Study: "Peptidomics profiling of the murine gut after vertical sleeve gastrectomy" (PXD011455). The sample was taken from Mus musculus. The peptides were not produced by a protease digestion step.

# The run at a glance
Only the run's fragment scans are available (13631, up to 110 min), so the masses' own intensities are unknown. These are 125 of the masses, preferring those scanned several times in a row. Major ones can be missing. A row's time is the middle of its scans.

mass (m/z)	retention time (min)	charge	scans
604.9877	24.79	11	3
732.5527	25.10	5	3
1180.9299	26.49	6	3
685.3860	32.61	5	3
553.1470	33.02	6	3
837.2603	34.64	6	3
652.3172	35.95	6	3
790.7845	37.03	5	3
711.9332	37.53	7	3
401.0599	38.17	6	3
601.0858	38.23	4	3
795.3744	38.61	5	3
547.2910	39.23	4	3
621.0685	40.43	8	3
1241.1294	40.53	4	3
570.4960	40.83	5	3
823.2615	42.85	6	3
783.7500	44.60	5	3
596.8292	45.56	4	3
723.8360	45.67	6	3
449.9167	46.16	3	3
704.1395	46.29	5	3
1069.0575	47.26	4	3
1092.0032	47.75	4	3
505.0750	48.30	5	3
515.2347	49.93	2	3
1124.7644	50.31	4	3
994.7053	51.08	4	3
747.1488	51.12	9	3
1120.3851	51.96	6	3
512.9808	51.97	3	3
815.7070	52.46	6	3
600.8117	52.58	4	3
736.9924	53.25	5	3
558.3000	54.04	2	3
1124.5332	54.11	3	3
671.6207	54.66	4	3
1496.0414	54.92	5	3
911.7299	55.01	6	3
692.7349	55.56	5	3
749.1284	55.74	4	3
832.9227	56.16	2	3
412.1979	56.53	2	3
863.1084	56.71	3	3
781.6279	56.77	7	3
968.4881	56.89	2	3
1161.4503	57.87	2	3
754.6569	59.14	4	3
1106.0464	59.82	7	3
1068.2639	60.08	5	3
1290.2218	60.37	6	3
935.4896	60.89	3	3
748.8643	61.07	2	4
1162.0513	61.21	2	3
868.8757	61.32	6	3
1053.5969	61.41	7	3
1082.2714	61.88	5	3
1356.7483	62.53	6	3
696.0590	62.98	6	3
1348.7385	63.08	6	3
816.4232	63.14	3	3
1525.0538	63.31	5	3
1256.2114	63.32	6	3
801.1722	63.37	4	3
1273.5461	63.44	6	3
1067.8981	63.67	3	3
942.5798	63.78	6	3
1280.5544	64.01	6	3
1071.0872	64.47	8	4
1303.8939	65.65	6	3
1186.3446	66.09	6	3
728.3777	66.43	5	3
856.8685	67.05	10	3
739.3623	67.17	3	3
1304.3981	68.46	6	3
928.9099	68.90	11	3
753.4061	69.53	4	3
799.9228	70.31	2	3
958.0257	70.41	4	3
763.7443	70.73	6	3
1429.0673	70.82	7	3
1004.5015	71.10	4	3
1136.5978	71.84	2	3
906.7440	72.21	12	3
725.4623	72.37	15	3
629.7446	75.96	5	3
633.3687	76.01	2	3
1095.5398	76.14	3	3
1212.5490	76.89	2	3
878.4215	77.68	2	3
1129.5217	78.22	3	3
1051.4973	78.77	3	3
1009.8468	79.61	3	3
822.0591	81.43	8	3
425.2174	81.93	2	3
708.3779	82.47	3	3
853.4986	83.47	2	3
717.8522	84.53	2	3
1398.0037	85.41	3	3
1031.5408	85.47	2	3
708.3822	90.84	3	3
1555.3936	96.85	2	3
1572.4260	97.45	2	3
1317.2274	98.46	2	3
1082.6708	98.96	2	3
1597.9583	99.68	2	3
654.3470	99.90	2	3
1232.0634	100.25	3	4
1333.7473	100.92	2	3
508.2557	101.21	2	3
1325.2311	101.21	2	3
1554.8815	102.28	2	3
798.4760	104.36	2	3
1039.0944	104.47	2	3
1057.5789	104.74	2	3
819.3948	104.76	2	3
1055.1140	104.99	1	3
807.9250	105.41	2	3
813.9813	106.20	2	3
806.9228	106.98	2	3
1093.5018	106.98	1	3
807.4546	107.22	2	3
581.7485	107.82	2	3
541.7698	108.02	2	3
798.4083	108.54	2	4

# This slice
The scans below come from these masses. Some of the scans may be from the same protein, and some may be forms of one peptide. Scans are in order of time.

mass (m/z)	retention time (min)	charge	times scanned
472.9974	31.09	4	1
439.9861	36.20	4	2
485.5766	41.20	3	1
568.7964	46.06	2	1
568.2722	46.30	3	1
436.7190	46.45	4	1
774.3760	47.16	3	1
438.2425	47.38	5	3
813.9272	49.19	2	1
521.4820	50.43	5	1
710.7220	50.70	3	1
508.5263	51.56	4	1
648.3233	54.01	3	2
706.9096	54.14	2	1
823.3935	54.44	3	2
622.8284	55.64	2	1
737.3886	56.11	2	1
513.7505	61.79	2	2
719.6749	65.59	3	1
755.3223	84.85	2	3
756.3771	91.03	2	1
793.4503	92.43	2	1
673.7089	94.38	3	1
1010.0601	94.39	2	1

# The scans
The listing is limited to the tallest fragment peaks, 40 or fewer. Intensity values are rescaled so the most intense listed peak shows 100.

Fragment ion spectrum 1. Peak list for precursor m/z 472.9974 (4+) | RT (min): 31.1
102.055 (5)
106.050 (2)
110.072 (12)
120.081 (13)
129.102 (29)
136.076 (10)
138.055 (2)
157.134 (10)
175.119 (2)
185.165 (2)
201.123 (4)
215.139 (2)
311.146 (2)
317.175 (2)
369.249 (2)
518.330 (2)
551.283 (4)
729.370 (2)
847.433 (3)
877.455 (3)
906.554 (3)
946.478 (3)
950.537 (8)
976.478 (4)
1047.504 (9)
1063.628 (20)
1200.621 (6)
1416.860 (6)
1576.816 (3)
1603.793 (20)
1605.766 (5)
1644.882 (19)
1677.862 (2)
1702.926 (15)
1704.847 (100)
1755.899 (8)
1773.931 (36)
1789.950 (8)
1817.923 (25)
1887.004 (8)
Putative peptide: ALVREC(+57.02)LAETERNART, 0.90
From: Cyclin-dependent kinase 2-associated protein 2 (Cdk2ap2, Q9CPY4)
Labelled peaks: 102.06 is y1-H2O, 157.13 is a2, 729.37 is b6, 847.43 is y7, 976.48 is y8, 1047.50 is y9, 1605.77 is y13, 1704.85 is y14, 1817.92 is y15

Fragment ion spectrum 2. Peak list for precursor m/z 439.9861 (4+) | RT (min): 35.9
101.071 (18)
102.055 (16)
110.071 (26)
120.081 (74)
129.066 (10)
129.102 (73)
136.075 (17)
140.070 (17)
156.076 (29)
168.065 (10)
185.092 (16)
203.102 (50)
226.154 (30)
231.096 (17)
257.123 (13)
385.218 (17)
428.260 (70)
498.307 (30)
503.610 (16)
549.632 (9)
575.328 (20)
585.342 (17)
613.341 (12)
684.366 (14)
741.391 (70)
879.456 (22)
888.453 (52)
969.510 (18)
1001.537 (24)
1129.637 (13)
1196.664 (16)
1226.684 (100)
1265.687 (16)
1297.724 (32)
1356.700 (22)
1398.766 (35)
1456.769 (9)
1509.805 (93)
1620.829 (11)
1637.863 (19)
Putative peptide: TEQTAPKIFGGEIKTH, 0.99
From: Protein disulfide-isomerase (P4hb, P09103)
Labelled peaks: 101.07 is imm Q, 102.06 is imm E, 110.07 is imm H, 120.08 is imm F, 129.07 is y2^2+, 156.08 is y1, 203.10 is a2, 226.15 is internal PK, 231.10 is b2, 257.12 is y2, 385.22 is y3, 498.31 is y4, 684.37 is y6, 741.39 is y7, 888.45 is y8, 1001.54 is y9, 1129.64 is y10, 1226.68 is y11, 1297.72 is y12, 1398.77 is y13, 1509.81 is y14-NH3, 1637.86 is y15-H2O

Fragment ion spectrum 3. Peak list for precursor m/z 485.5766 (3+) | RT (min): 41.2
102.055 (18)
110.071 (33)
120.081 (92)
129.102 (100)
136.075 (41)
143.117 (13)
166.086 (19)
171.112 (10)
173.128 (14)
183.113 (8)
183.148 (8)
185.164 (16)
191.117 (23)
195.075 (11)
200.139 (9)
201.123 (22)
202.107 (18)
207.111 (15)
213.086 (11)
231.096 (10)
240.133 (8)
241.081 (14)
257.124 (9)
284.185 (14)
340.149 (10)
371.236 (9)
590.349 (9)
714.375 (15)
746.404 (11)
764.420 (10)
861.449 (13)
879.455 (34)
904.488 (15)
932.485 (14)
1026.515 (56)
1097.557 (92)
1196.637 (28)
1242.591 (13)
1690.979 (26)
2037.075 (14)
Putative peptide: EEVAFDEKKNVF, 0.99
From: Protein disulfide-isomerase (P4hb, P09103)
Labelled peaks: 102.06 is a1, 120.08 is imm F, 143.12 is internal VA-CO, 166.09 is y1, 171.11 is internal VA, 231.10 is a2, 241.08 is b2-H2O, 340.15 is b3-H2O, 371.24 is internal KKN, 764.42 is y6, 861.45 is y7-H2O, 879.46 is y7, 1026.52 is y8, 1097.56 is y9, 1196.64 is y10

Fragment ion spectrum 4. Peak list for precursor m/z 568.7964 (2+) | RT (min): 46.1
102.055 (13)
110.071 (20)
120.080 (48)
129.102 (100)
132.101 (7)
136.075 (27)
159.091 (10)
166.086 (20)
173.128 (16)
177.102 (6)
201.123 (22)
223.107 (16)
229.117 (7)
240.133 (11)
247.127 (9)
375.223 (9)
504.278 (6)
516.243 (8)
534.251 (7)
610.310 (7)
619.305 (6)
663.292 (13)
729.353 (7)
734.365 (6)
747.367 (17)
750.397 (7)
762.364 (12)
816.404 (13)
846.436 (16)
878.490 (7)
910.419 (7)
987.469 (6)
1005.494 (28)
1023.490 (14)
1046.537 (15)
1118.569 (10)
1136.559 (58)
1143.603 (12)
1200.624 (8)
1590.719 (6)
Putative peptide: (+42.01)-SEKFEVKDL, 0.99
From: Galectin-2 (Lgals2, Q9CQW5)
Labelled peaks: 102.06 is a1, 120.08 is imm F, 132.10 is y1, 229.12 is y2-H2O, 247.13 is y2, 375.22 is y3, 504.28 is y8^2+, 516.24 is b4-H2O, 534.25 is b4, 663.29 is b5, 734.37 is a6, 750.40 is y6, 762.36 is b6, 878.49 is y7, 987.47 is b8-H2O, 1005.49 is b8

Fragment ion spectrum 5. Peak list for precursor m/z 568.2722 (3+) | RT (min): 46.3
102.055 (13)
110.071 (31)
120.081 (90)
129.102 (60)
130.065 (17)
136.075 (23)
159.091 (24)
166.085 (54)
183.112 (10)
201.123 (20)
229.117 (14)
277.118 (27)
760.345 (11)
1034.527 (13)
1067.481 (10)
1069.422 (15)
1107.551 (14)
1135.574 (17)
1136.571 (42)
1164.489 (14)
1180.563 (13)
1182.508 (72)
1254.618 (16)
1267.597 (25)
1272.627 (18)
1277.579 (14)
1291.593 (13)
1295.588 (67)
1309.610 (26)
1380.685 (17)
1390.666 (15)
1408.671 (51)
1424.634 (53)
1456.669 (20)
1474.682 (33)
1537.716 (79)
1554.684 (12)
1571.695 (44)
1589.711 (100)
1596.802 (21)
Putative peptide: IDSDHTDNQRILEF, 0.99
From: Protein disulfide-isomerase (P4hb, P09103)
Labelled peaks: 102.06 is imm E, 110.07 is imm H, 120.08 is imm F, 166.09 is y1, 201.12 is a2, 229.12 is b2, 277.12 is y2-H2O, 1034.53 is y8, 1135.57 is y9, 1164.49 is b10-H2O, 1182.51 is b10, 1254.62 is y10-H2O, 1267.60 is a11, 1272.63 is y10, 1277.58 is b11-H2O, 1295.59 is b11, 1380.69 is a12, 1390.67 is b12-H2O, 1408.67 is b12, 1456.67 is y12-H2O, 1474.68 is y12, 1537.72 is b13, 1571.70 is y13-H2O, 1589.71 is y13

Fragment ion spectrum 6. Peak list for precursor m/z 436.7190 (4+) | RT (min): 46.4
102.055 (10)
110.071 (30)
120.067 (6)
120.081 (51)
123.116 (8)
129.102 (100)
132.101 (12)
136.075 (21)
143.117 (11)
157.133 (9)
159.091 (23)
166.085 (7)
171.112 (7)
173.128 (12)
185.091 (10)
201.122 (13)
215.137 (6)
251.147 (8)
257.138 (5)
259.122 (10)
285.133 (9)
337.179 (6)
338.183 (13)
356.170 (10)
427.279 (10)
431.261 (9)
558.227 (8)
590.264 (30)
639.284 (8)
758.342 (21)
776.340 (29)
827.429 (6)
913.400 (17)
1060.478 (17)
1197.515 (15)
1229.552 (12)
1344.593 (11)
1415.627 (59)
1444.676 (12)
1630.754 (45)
Putative peptide: ISKAFHFHWGGRDW, 0.99
From: Carbonic anhydrase 6 (Ca6, P18761)
Labelled peaks: 110.07 is imm H, 120.08 is imm F, 159.09 is imm W, 173.13 is a2, 201.12 is b2, 257.14 is internal FH-CO, 285.13 is internal FH, 356.17 is internal AFH, 590.26 is y5, 776.34 is y6, 913.40 is y7, 1197.52 is y9, 1344.59 is y10, 1415.63 is y11, 1630.75 is y13

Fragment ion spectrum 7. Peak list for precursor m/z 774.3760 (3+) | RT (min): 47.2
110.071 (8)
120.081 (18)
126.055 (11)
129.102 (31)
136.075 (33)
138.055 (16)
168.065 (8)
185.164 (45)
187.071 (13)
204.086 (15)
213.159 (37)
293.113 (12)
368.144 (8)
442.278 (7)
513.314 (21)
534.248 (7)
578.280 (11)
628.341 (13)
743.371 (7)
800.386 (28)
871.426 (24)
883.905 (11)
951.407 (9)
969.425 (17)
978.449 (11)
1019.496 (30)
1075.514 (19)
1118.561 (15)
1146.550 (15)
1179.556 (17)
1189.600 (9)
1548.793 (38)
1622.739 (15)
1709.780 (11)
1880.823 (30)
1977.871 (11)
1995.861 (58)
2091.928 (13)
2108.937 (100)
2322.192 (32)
Putative peptide: LVIDNGSGMC(+57.02)KAGFAGDDAPRAV, 0.99
From: Actin, cytoplasmic 2 (Actg1, P63260)
Labelled peaks: 120.08 is imm F, 185.16 is a2, 187.07 is internal DA, 213.16 is b2, 442.28 is y4, 513.31 is y5, 628.34 is y6, 743.37 is y7, 800.39 is y8, 871.43 is y9, 883.91 is y18^2+, 1075.51 is y11, 1146.55 is y12, 1622.74 is y16, 1709.78 is y17, 1880.82 is y19, 1977.87 is y20-H2O, 1995.86 is y20, 2091.93 is y21-NH3, 2108.94 is y21

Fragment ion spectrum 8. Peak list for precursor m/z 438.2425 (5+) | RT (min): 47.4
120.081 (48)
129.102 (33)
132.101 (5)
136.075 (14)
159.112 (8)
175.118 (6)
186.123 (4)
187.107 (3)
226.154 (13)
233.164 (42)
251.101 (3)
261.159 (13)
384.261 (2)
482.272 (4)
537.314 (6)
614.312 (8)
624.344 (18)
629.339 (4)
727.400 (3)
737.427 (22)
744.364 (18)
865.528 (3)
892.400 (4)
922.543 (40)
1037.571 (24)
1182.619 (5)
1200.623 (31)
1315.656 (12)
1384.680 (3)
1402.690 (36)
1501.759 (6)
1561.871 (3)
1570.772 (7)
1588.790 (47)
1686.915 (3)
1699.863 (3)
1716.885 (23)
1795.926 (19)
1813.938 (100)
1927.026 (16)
Putative peptide: LFLPKSVSDYDGKLSSFKR, 0.99
From: Protein disulfide-isomerase (P4hb, P09103)
Labelled peaks: 120.08 is imm F, 136.08 is imm Y, 159.11 is internal SV-CO, 175.12 is y1, 186.12 is internal GK, 187.11 is internal SV, 226.15 is internal PK, 233.16 is a2, 261.16 is b2, 537.31 is y4, 614.31 is internal PKSVSD, 624.34 is y5, 737.43 is y6, 865.53 is y7, 922.54 is y8, 1037.57 is y9, 1182.62 is y10-H2O, 1200.62 is y10, 1315.66 is y11, 1384.68 is y12-H2O, 1402.69 is y12, 1501.76 is y13, 1570.77 is y14-H2O, 1588.79 is y14, 1699.86 is y15-NH3, 1716.89 is y15, 1795.93 is y16-H2O, 1813.94 is y16, 1927.03 is y17

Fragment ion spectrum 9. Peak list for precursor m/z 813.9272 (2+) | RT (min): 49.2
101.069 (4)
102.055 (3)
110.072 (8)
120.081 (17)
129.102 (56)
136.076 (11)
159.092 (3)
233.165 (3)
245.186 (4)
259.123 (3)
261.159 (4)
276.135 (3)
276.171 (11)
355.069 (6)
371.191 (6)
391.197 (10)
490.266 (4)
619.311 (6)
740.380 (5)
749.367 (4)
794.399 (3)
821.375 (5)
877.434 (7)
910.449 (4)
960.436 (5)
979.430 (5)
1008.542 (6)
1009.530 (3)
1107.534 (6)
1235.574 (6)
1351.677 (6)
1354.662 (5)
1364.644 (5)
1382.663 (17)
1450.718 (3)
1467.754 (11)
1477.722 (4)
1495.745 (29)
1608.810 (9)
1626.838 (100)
Putative peptide: FKDVESDSAKQFLL, 0.90
From: Protein disulfide-isomerase (P4hb, P09103)
Labelled peaks: 102.06 is imm E, 120.08 is imm F, 245.19 is y2, 276.17 is b2, 391.20 is b3, 490.27 is b4, 619.31 is b5, 740.38 is y13^2+, 821.38 is b7, 979.43 is b9, 1008.54 is y9, 1107.53 is b10, 1351.68 is y12, 1354.66 is a12, 1364.64 is b12-H2O, 1382.66 is b12, 1467.75 is a13, 1477.72 is b13-H2O, 1495.75 is b13, 1626.84 is precursor

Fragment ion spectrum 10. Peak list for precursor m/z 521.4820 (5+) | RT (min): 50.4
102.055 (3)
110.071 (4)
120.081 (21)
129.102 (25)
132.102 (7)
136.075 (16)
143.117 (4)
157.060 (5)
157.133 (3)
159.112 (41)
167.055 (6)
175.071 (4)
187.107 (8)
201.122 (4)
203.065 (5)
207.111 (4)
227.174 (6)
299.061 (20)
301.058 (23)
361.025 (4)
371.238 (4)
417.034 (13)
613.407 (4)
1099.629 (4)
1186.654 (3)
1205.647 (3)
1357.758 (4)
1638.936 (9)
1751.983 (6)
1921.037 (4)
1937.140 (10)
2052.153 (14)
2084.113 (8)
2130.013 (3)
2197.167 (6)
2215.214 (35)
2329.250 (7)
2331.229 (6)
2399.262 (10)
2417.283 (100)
Putative peptide: SVSDYDGKLSSFKRAAEGFKGKIL, 0.90
From: Protein disulfide-isomerase (P4hb, P09103)
Labelled peaks: 102.06 is imm E, 120.08 is imm F, 132.10 is y1, 136.08 is imm Y, 157.06 is internal SS-H2O, 159.11 is a2, 175.07 is internal SS, 187.11 is b2, 201.12 is internal LS, 203.07 is internal SD, 227.17 is y2-H2O, 1638.94 is y15, 1937.14 is y18, 2052.15 is y19, 2215.21 is y20, 2399.26 is y22-H2O, 2417.28 is y22

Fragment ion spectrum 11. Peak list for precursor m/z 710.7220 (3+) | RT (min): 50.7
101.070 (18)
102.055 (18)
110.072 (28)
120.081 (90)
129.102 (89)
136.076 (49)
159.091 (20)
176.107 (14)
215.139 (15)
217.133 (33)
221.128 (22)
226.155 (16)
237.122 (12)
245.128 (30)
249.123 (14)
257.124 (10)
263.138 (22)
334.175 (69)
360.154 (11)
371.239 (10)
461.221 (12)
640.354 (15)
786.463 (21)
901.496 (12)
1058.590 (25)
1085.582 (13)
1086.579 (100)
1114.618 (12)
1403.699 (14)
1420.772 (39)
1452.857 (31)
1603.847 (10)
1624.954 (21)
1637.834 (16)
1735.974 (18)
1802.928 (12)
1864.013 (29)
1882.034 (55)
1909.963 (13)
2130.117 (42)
Putative peptide: FTEQTAPKIFGGEIKTHIL, 0.60 or anything else, 0.40
From: Protein disulfide-isomerase (P4hb, P09103), if the peptide is right
Labelled peaks: 101.07 is imm Q, 102.06 is imm E, 110.07 is imm H, 120.08 is imm F, 221.13 is a2, 249.12 is b2, 360.15 is b3-H2O, 1114.62 is y10, 1452.86 is y13, 1624.95 is y15, 1735.97 is y16-NH3, 1864.01 is y17-H2O, 1882.03 is y17

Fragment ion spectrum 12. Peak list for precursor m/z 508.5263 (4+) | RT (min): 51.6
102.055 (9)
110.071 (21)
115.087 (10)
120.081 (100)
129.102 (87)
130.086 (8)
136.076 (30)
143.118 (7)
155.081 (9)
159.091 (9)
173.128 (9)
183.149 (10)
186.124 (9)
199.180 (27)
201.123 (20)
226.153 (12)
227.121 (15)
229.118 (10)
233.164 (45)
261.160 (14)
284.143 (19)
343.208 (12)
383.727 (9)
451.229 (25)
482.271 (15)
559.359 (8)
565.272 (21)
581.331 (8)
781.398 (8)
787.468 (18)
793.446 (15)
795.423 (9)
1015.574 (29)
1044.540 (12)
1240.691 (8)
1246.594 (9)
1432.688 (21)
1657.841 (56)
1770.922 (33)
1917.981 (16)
Relative to scan 8, the neutral mass is about 156.10 Da lighter. Shared peaks include that scan's b2. Moved by the same mass: scan 8's y6 to 581.33 (y5 here), y10 to 1044.54 (y9 here), y12 to 1246.59 (y11 here), y14 to 1432.69 (y13 here), y16 to 1657.84 (y15 here).
Putative peptide: LFLPKSVSDYDGKLSSFK, 0.90
From: Protein disulfide-isomerase (P4hb, P09103)
Labelled peaks: 120.08 is imm F, 129.10 is y1-H2O, 130.09 is y1-NH3, 136.08 is imm Y, 173.13 is internal LS-CO, 186.12 is internal GK, 201.12 is internal LS, 226.15 is internal PK, 233.16 is a2, 261.16 is b2, 383.73 is y7^2+, 581.33 is y5, 1044.54 is y9, 1246.59 is y11, 1432.69 is y13, 1657.84 is y15, 1770.92 is y16, 1917.98 is y17

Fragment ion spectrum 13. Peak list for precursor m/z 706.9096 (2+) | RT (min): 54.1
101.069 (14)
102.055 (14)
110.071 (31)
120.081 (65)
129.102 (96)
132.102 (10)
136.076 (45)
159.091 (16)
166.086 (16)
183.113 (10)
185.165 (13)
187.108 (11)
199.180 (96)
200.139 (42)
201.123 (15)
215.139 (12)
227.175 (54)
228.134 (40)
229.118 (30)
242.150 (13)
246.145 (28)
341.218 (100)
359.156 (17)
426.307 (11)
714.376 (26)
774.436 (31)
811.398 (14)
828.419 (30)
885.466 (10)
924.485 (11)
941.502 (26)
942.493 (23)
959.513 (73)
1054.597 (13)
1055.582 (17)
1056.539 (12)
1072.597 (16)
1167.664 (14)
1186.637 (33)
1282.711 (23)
Putative peptide: LINLGQGKETLNL, 0.99
From: Galectin-2 (Lgals2, Q9CQW5)
Labelled peaks: 101.07 is imm Q, 102.06 is imm E, 132.10 is y1, 199.18 is a2, 215.14 is internal TL, 227.18 is b2, 228.13 is y2-H2O, 229.12 is y2-NH3, 246.15 is y2, 341.22 is b3, 774.44 is y7, 885.47 is y8-NH3, 941.50 is y9-H2O, 942.49 is y9-NH3, 959.51 is y9, 1054.60 is b10, 1055.58 is y10-NH3, 1072.60 is y10, 1167.66 is b11, 1186.64 is y11, 1282.71 is y12-NH3

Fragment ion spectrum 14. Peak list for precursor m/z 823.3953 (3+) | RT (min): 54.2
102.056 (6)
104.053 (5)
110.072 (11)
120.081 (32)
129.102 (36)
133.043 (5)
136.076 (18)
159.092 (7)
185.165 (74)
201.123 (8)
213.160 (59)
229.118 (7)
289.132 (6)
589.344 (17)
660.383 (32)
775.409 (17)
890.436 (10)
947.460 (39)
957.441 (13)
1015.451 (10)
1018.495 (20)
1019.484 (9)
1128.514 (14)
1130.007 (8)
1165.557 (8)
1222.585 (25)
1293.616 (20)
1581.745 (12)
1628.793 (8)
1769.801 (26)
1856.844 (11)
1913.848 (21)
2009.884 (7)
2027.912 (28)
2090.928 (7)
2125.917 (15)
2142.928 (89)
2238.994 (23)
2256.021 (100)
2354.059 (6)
Against scan 7, this peptide measures about 147.06 Da heavier. The peaks in common include scan 7's b2. Shifted by that mass: scan 7's y4 to 589.34 (y5 here), y5 to 660.38 (y6 here), y6 to 775.41 (y7 here), y7 to 890.44 (y8 here), y8 to 947.46 (y9 here).
Putative peptide: LVIDNGSGMC(+57.02)KAGFAGDDAPRAVF, 0.99
From: Actin, cytoplasmic 2 (Actg1, P63260)
Labelled peaks: 104.05 is imm M, 120.08 is imm F, 133.04 is imm C(cam), 185.17 is a2, 201.12 is internal ID-CO, 213.16 is b2, 229.12 is internal ID, 289.13 is internal C(+57.02)K, 589.34 is y5, 660.38 is y6, 775.41 is y7, 890.44 is y8, 947.46 is y9, 957.44 is y19^2+, 1018.50 is y10, 1128.51 is y22^2+, 1165.56 is y11, 1222.59 is y12, 1293.62 is y13, 1581.75 is y15, 1769.80 is y17, 1856.84 is y18, 1913.85 is y19, 2009.88 is y20-H2O, 2027.91 is y20, 2125.92 is y21-NH3, 2142.93 is y21, 2238.99 is y22-NH3, 2256.02 is y22

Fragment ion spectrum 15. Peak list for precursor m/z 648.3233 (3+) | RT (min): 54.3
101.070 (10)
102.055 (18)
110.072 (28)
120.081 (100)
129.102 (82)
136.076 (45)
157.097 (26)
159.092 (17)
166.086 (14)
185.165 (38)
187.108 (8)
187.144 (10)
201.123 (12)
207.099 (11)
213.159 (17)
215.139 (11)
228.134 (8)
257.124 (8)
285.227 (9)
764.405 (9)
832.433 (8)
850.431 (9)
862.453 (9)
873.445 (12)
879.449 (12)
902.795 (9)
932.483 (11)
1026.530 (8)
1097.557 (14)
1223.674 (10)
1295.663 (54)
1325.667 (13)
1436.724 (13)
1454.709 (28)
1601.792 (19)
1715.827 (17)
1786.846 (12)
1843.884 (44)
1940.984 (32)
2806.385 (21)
Relative to scan 3, this peptide measures about 488.24 Da heavier. Recurring here: scan 3's y1, y7, y8 and y9.
Putative peptide: VGANFEEVAFDEKKNVF, 0.99
From: Protein disulfide-isomerase (P4hb, P09103)
Labelled peaks: 102.06 is imm E, 120.08 is imm F, 129.10 is a2, 157.10 is b2, 166.09 is y1, 228.13 is b3, 879.45 is y7, 1026.53 is y8, 1097.56 is y9, 1325.67 is y11, 1436.72 is y12-H2O, 1454.71 is y12, 1601.79 is y13, 1715.83 is y14, 1786.85 is y15, 1843.88 is y16

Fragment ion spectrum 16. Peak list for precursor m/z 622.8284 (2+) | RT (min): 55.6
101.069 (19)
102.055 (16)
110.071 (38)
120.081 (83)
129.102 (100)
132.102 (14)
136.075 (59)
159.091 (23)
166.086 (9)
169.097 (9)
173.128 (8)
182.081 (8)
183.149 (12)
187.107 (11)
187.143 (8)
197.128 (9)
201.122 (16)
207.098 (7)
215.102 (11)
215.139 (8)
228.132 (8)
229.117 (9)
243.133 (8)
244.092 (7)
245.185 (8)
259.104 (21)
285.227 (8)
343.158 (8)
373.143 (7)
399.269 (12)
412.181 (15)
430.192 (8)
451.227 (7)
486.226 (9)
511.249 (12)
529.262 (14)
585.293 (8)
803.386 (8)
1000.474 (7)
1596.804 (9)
Putative peptide: VDQSVVNSGNLL, 0.99
From: Calnexin (Canx, P35564)
Labelled peaks: 101.07 is imm Q, 132.10 is y1, 187.11 is a2, 215.10 is b2, 245.19 is y2, 343.16 is b3, 412.18 is b4-H2O, 430.19 is b4, 511.25 is b5-H2O, 529.26 is b5, 1000.47 is b10

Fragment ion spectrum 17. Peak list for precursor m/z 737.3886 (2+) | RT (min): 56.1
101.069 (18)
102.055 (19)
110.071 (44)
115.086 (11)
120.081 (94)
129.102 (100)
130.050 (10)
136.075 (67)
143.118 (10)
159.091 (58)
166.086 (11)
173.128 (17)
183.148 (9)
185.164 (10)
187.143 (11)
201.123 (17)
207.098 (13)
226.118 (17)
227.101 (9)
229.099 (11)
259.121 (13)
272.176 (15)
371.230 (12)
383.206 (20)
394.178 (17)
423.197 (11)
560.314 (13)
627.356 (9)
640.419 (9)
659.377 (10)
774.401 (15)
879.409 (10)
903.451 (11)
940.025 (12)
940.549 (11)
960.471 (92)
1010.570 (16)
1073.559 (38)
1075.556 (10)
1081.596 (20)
Putative peptide: ITWIGEDVSGLQR, 0.99
From: Coactosin-like protein (Cotl1, Q9CQI6)
Labelled peaks: 101.07 is imm Q, 102.06 is imm E, 159.09 is imm W, 187.14 is a2, 383.21 is b3-H2O, 560.31 is y5, 659.38 is y6, 774.40 is y7, 903.45 is y8, 960.47 is y9, 1073.56 is y10

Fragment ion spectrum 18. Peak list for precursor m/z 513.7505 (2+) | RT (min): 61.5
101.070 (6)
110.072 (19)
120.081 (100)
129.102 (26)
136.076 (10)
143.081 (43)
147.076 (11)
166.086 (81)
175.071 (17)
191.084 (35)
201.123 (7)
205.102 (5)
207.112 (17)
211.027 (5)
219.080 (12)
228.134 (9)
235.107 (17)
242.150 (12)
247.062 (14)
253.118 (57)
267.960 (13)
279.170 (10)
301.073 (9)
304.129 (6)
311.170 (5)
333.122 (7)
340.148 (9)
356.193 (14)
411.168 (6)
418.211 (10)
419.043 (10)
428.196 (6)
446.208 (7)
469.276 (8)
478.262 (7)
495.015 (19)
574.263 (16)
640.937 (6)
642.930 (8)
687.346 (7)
Putative peptide: SMGGLQISSF, 0.99
From: Galectin-2 (Lgals2, Q9CQW5)
Labelled peaks: 101.07 is imm Q, 120.08 is imm F, 147.08 is internal SS-CO, 166.09 is y1, 175.07 is internal SS, 191.08 is a2, 201.12 is internal IS, 219.08 is b2, 228.13 is internal GGL, 235.11 is y2-H2O, 242.15 is internal LQ, 253.12 is y2, 333.12 is b4, 340.15 is y3, 356.19 is internal GGLQ, 418.21 is a5, 428.20 is b5-H2O, 446.21 is b5, 574.26 is b6, 687.35 is b7

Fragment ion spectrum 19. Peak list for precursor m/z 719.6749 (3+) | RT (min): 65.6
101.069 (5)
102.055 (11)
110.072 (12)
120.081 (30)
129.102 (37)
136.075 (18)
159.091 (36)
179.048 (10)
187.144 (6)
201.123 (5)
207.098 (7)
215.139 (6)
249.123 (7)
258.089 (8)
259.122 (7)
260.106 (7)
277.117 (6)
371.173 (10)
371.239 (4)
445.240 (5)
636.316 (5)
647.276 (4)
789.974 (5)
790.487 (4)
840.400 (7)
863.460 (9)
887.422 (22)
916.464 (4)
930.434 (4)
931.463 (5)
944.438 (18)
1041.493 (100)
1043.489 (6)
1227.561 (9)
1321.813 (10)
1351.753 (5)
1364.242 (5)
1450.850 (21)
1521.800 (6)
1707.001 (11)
Putative peptide: FEPC(+57.02)LPSVWPGPC(+57.02)RPVVC(+57.02), 0.90
From: Small proline-rich protein 2A1 (Sprr2a1, Q9CQK8)
Labelled peaks: 102.06 is imm E, 120.08 is imm F, 159.09 is imm W, 179.05 is y1, 249.12 is a2, 258.09 is internal PC(+57.02), 260.11 is y2-H2O, 277.12 is b2, 371.17 is internal PC(+57.02)L, 647.28 is b5, 887.42 is y7, 930.43 is b8, 944.44 is y8, 1041.49 is y9, 1227.56 is y10

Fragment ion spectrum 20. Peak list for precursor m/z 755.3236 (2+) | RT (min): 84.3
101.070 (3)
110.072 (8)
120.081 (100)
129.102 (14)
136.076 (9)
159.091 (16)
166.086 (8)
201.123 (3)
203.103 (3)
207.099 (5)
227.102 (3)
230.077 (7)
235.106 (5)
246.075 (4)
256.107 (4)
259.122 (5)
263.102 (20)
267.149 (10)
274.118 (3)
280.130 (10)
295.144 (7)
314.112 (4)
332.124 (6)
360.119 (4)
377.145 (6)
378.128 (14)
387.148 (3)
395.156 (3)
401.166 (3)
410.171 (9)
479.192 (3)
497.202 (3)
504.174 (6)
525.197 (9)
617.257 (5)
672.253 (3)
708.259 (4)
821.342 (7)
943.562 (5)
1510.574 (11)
Putative peptide: WSMTSDIFFDNF, 0.99
From: Calnexin (Canx, P35564)
Labelled peaks: 120.08 is imm F, 159.09 is imm W, 166.09 is y1, 230.08 is internal DN, 256.11 is b2-H2O, 263.10 is y2-NH3, 267.15 is internal FF-CO, 274.12 is b2, 280.13 is y2, 295.14 is internal FF, 377.15 is y3-H2O, 378.13 is y3-NH3, 387.15 is b3-H2O, 395.16 is y3, 410.17 is internal FFD, 525.20 is y4-NH3, 708.26 is b6, 821.34 is b7

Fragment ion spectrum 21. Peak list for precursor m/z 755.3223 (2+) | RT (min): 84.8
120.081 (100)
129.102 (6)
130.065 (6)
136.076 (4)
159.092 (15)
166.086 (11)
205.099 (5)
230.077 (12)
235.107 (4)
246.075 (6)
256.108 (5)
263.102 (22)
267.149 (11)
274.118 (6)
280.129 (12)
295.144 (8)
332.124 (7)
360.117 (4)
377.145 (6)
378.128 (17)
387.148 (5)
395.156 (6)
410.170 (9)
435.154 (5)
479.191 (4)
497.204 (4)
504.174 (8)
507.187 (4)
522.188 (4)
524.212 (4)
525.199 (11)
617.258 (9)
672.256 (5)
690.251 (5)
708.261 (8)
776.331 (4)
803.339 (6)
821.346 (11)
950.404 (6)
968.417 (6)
Same precursor as scan 20. The peaks in common include scan 20's b2, b6, b7, y1, y2 and y3.
Putative peptide: WSMTSDIFFDNF, 0.99
From: Calnexin (Canx, P35564)
Labelled peaks: 120.08 is imm F, 159.09 is imm W, 166.09 is y1, 230.08 is internal DN, 256.11 is b2-H2O, 263.10 is y2-NH3, 267.15 is internal FF-CO, 274.12 is b2, 280.13 is y2, 295.14 is internal FF, 377.15 is y3-H2O, 378.13 is y3-NH3, 387.15 is b3-H2O, 395.16 is y3, 410.17 is internal FFD, 435.15 is internal MTSD, 524.21 is y4-H2O, 525.20 is y4-NH3, 690.25 is b6-H2O, 708.26 is b6, 803.34 is b7-H2O, 821.35 is b7, 950.40 is b8-H2O, 968.42 is b8

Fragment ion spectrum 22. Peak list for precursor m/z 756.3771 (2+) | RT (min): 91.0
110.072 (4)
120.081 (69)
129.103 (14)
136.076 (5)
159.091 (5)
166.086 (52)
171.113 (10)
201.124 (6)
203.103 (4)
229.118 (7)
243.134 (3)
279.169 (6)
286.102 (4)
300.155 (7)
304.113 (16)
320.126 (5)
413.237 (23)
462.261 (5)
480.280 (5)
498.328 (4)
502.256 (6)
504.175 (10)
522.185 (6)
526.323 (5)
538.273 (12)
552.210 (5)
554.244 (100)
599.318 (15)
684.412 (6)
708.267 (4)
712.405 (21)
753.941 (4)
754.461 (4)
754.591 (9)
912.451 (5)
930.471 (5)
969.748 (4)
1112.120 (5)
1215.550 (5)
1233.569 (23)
Putative peptide: IGLELWSMTSDIF, 0.99
From: Calnexin (Canx, P35564)
Labelled peaks: 120.08 is imm F, 159.09 is imm W, 166.09 is y1, 171.11 is b2, 201.12 is internal DI-CO, 229.12 is internal DI, 243.13 is internal LE, 279.17 is y2, 286.10 is internal TSD-H2O, 300.16 is internal GLE, 304.11 is internal TSD, 320.13 is internal SMT, 413.24 is b4, 498.33 is a5, 526.32 is b5, 712.41 is b6, 912.45 is b8-H2O, 930.47 is b8, 1215.55 is b11-H2O, 1233.57 is b11

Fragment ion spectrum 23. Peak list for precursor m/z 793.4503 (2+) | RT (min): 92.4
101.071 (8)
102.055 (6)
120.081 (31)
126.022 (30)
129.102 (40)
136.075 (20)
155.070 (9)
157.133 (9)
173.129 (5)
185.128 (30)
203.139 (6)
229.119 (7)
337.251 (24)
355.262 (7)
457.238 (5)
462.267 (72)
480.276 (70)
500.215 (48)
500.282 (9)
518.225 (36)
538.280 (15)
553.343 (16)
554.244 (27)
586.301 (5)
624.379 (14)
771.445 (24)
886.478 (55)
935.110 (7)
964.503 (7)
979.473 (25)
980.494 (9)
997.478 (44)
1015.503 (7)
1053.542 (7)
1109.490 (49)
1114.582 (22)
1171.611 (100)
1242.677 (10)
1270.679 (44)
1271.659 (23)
Putative peptide: (+42.01)-ALRVAAFDLDGVLAL, 0.99
From: Bifunctional epoxide hydrolase 2 (Ephx2, P34914)
Labelled peaks: 120.08 is imm F, 185.13 is y2-H2O, 203.14 is y2, 500.28 is b9^2+, 553.34 is b5, 586.30 is b11^2+, 624.38 is b6, 771.45 is b7, 886.48 is b8, 1114.58 is b10, 1171.61 is b11, 1242.68 is a12, 1270.68 is b12

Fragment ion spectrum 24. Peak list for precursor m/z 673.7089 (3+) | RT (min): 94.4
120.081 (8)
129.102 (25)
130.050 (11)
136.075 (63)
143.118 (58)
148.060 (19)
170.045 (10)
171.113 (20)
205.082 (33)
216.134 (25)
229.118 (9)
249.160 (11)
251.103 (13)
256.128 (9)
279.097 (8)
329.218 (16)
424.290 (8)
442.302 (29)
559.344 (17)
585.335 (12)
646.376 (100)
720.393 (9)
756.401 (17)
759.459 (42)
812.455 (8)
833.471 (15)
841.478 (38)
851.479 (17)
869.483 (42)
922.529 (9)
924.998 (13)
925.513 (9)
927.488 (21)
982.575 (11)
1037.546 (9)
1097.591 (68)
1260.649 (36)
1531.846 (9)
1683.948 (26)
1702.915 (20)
Putative peptide: GLDNIRSILDYISKLLGE, 0.99
From: Secretoglobin family 2B member 20 (Scgb2b20, Q9JI02)
Labelled peaks: 130.05 is y1-H2O, 136.08 is imm Y, 143.12 is a2, 148.06 is y1, 171.11 is b2, 205.08 is y2, 216.13 is internal SK, 229.12 is internal LD, 251.10 is internal DY-CO, 279.10 is internal DY, 329.22 is internal ISK, 442.30 is internal ISKL, 559.34 is y5, 646.38 is y6, 756.40 is b7, 759.46 is y7, 851.48 is b15^2+, 869.48 is b8, 922.53 is y8, 925.00 is y16^2+, 982.58 is b9, 1037.55 is y9, 1097.59 is b10, 1260.65 is b11, 1683.95 is b15-H2O

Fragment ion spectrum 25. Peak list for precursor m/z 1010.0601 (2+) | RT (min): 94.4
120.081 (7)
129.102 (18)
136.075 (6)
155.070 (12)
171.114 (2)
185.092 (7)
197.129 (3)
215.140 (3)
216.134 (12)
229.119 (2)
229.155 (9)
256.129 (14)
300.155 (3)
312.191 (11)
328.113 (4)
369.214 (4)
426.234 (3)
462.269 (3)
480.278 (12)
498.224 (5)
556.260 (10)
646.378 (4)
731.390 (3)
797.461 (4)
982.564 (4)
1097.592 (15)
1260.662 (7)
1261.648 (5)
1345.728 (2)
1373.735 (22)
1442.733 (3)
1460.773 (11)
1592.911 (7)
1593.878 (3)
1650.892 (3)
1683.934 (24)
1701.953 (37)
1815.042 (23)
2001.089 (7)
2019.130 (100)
Same neutral mass as scan 24, in a different charge state and at about the same time. The peaks in common include scan 24's b2, b9, b10, b11 and y6.
Putative peptide: GLDNIRSILDYISKLLGE, 0.90
From: Secretoglobin family 2B member 20 (Scgb2b20, Q9JI02)
Labelled peaks: 136.08 is imm Y, 171.11 is b2, 300.16 is y3-H2O, 646.38 is y6, 982.56 is b9, 1097.59 is b10, 1260.66 is b11, 1373.74 is b12, 1460.77 is b13, 1683.93 is b15-H2O, 1701.95 is b15, 1815.04 is b16

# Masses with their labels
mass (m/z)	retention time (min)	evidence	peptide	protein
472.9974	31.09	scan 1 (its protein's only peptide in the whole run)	ALVREC(+57.02)LAETERNART	Cdk2ap2 (rests on one peptide)
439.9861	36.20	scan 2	TEQTAPKIFGGEIKTH	P4hb
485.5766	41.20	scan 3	EEVAFDEKKNVF	P4hb
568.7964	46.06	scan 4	(+42.01)-SEKFEVKDL	Lgals2
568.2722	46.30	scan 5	IDSDHTDNQRILEF	P4hb
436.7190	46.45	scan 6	ISKAFHFHWGGRDW	Ca6
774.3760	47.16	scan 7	LVIDNGSGMC(+57.02)KAGFAGDDAPRAV	Actg1
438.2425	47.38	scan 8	LFLPKSVSDYDGKLSSFKR	P4hb
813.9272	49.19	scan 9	FKDVESDSAKQFLL	P4hb
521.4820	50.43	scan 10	SVSDYDGKLSSFKRAAEGFKGKIL	P4hb
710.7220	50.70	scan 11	FTEQTAPKIFGGEIKTHIL (uncertain)	P4hb, if the peptide is right
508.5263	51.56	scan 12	LFLPKSVSDYDGKLSSFK	P4hb
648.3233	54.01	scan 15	VGANFEEVAFDEKKNVF	P4hb
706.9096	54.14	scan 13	LINLGQGKETLNL	Lgals2
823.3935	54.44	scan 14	LVIDNGSGMC(+57.02)KAGFAGDDAPRAVF	Actg1
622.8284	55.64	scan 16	VDQSVVNSGNLL	Canx
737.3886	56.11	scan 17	ITWIGEDVSGLQR	Cotl1
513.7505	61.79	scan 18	SMGGLQISSF	Lgals2
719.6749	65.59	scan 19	FEPC(+57.02)LPSVWPGPC(+57.02)RPVVC(+57.02)	Sprr2a1
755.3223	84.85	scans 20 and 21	WSMTSDIFFDNF	Canx
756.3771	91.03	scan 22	IGLELWSMTSDIF	Canx
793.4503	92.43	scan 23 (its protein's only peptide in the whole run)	(+42.01)-ALRVAAFDLDGVLAL	Ephx2 (rests on one peptide)
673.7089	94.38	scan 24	GLDNIRSILDYISKLLGE	Scgb2b20
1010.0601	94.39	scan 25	GLDNIRSILDYISKLLGE	Scgb2b20

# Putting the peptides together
- Scans 2, 3, 5, 8, 9, 10, 12 and 15: 8 peptides of Protein disulfide-isomerase (P4hb, P09103). These scans cover residues 163-176, 243-258, 261-289, 293-306 and 375-391 of its 509 residues. Scan 11 may belong here too.
- Scans 4, 13 and 18: 3 peptides of Galectin-2 (Lgals2, Q9CQW5). These scans cover residues 2-10, 32-44 and 118-127 of its 130 residues.
- Scans 7 and 14: 2 peptides of Actin, cytoplasmic 2 (Actg1, P63260). These scans cover residues 8-31 of its 375 residues.
- Scans 16, 20, 21 and 22: 3 peptides of Calnexin (Canx, P35564). These scans cover residues 253-264 and 423-439 of its 591 residues.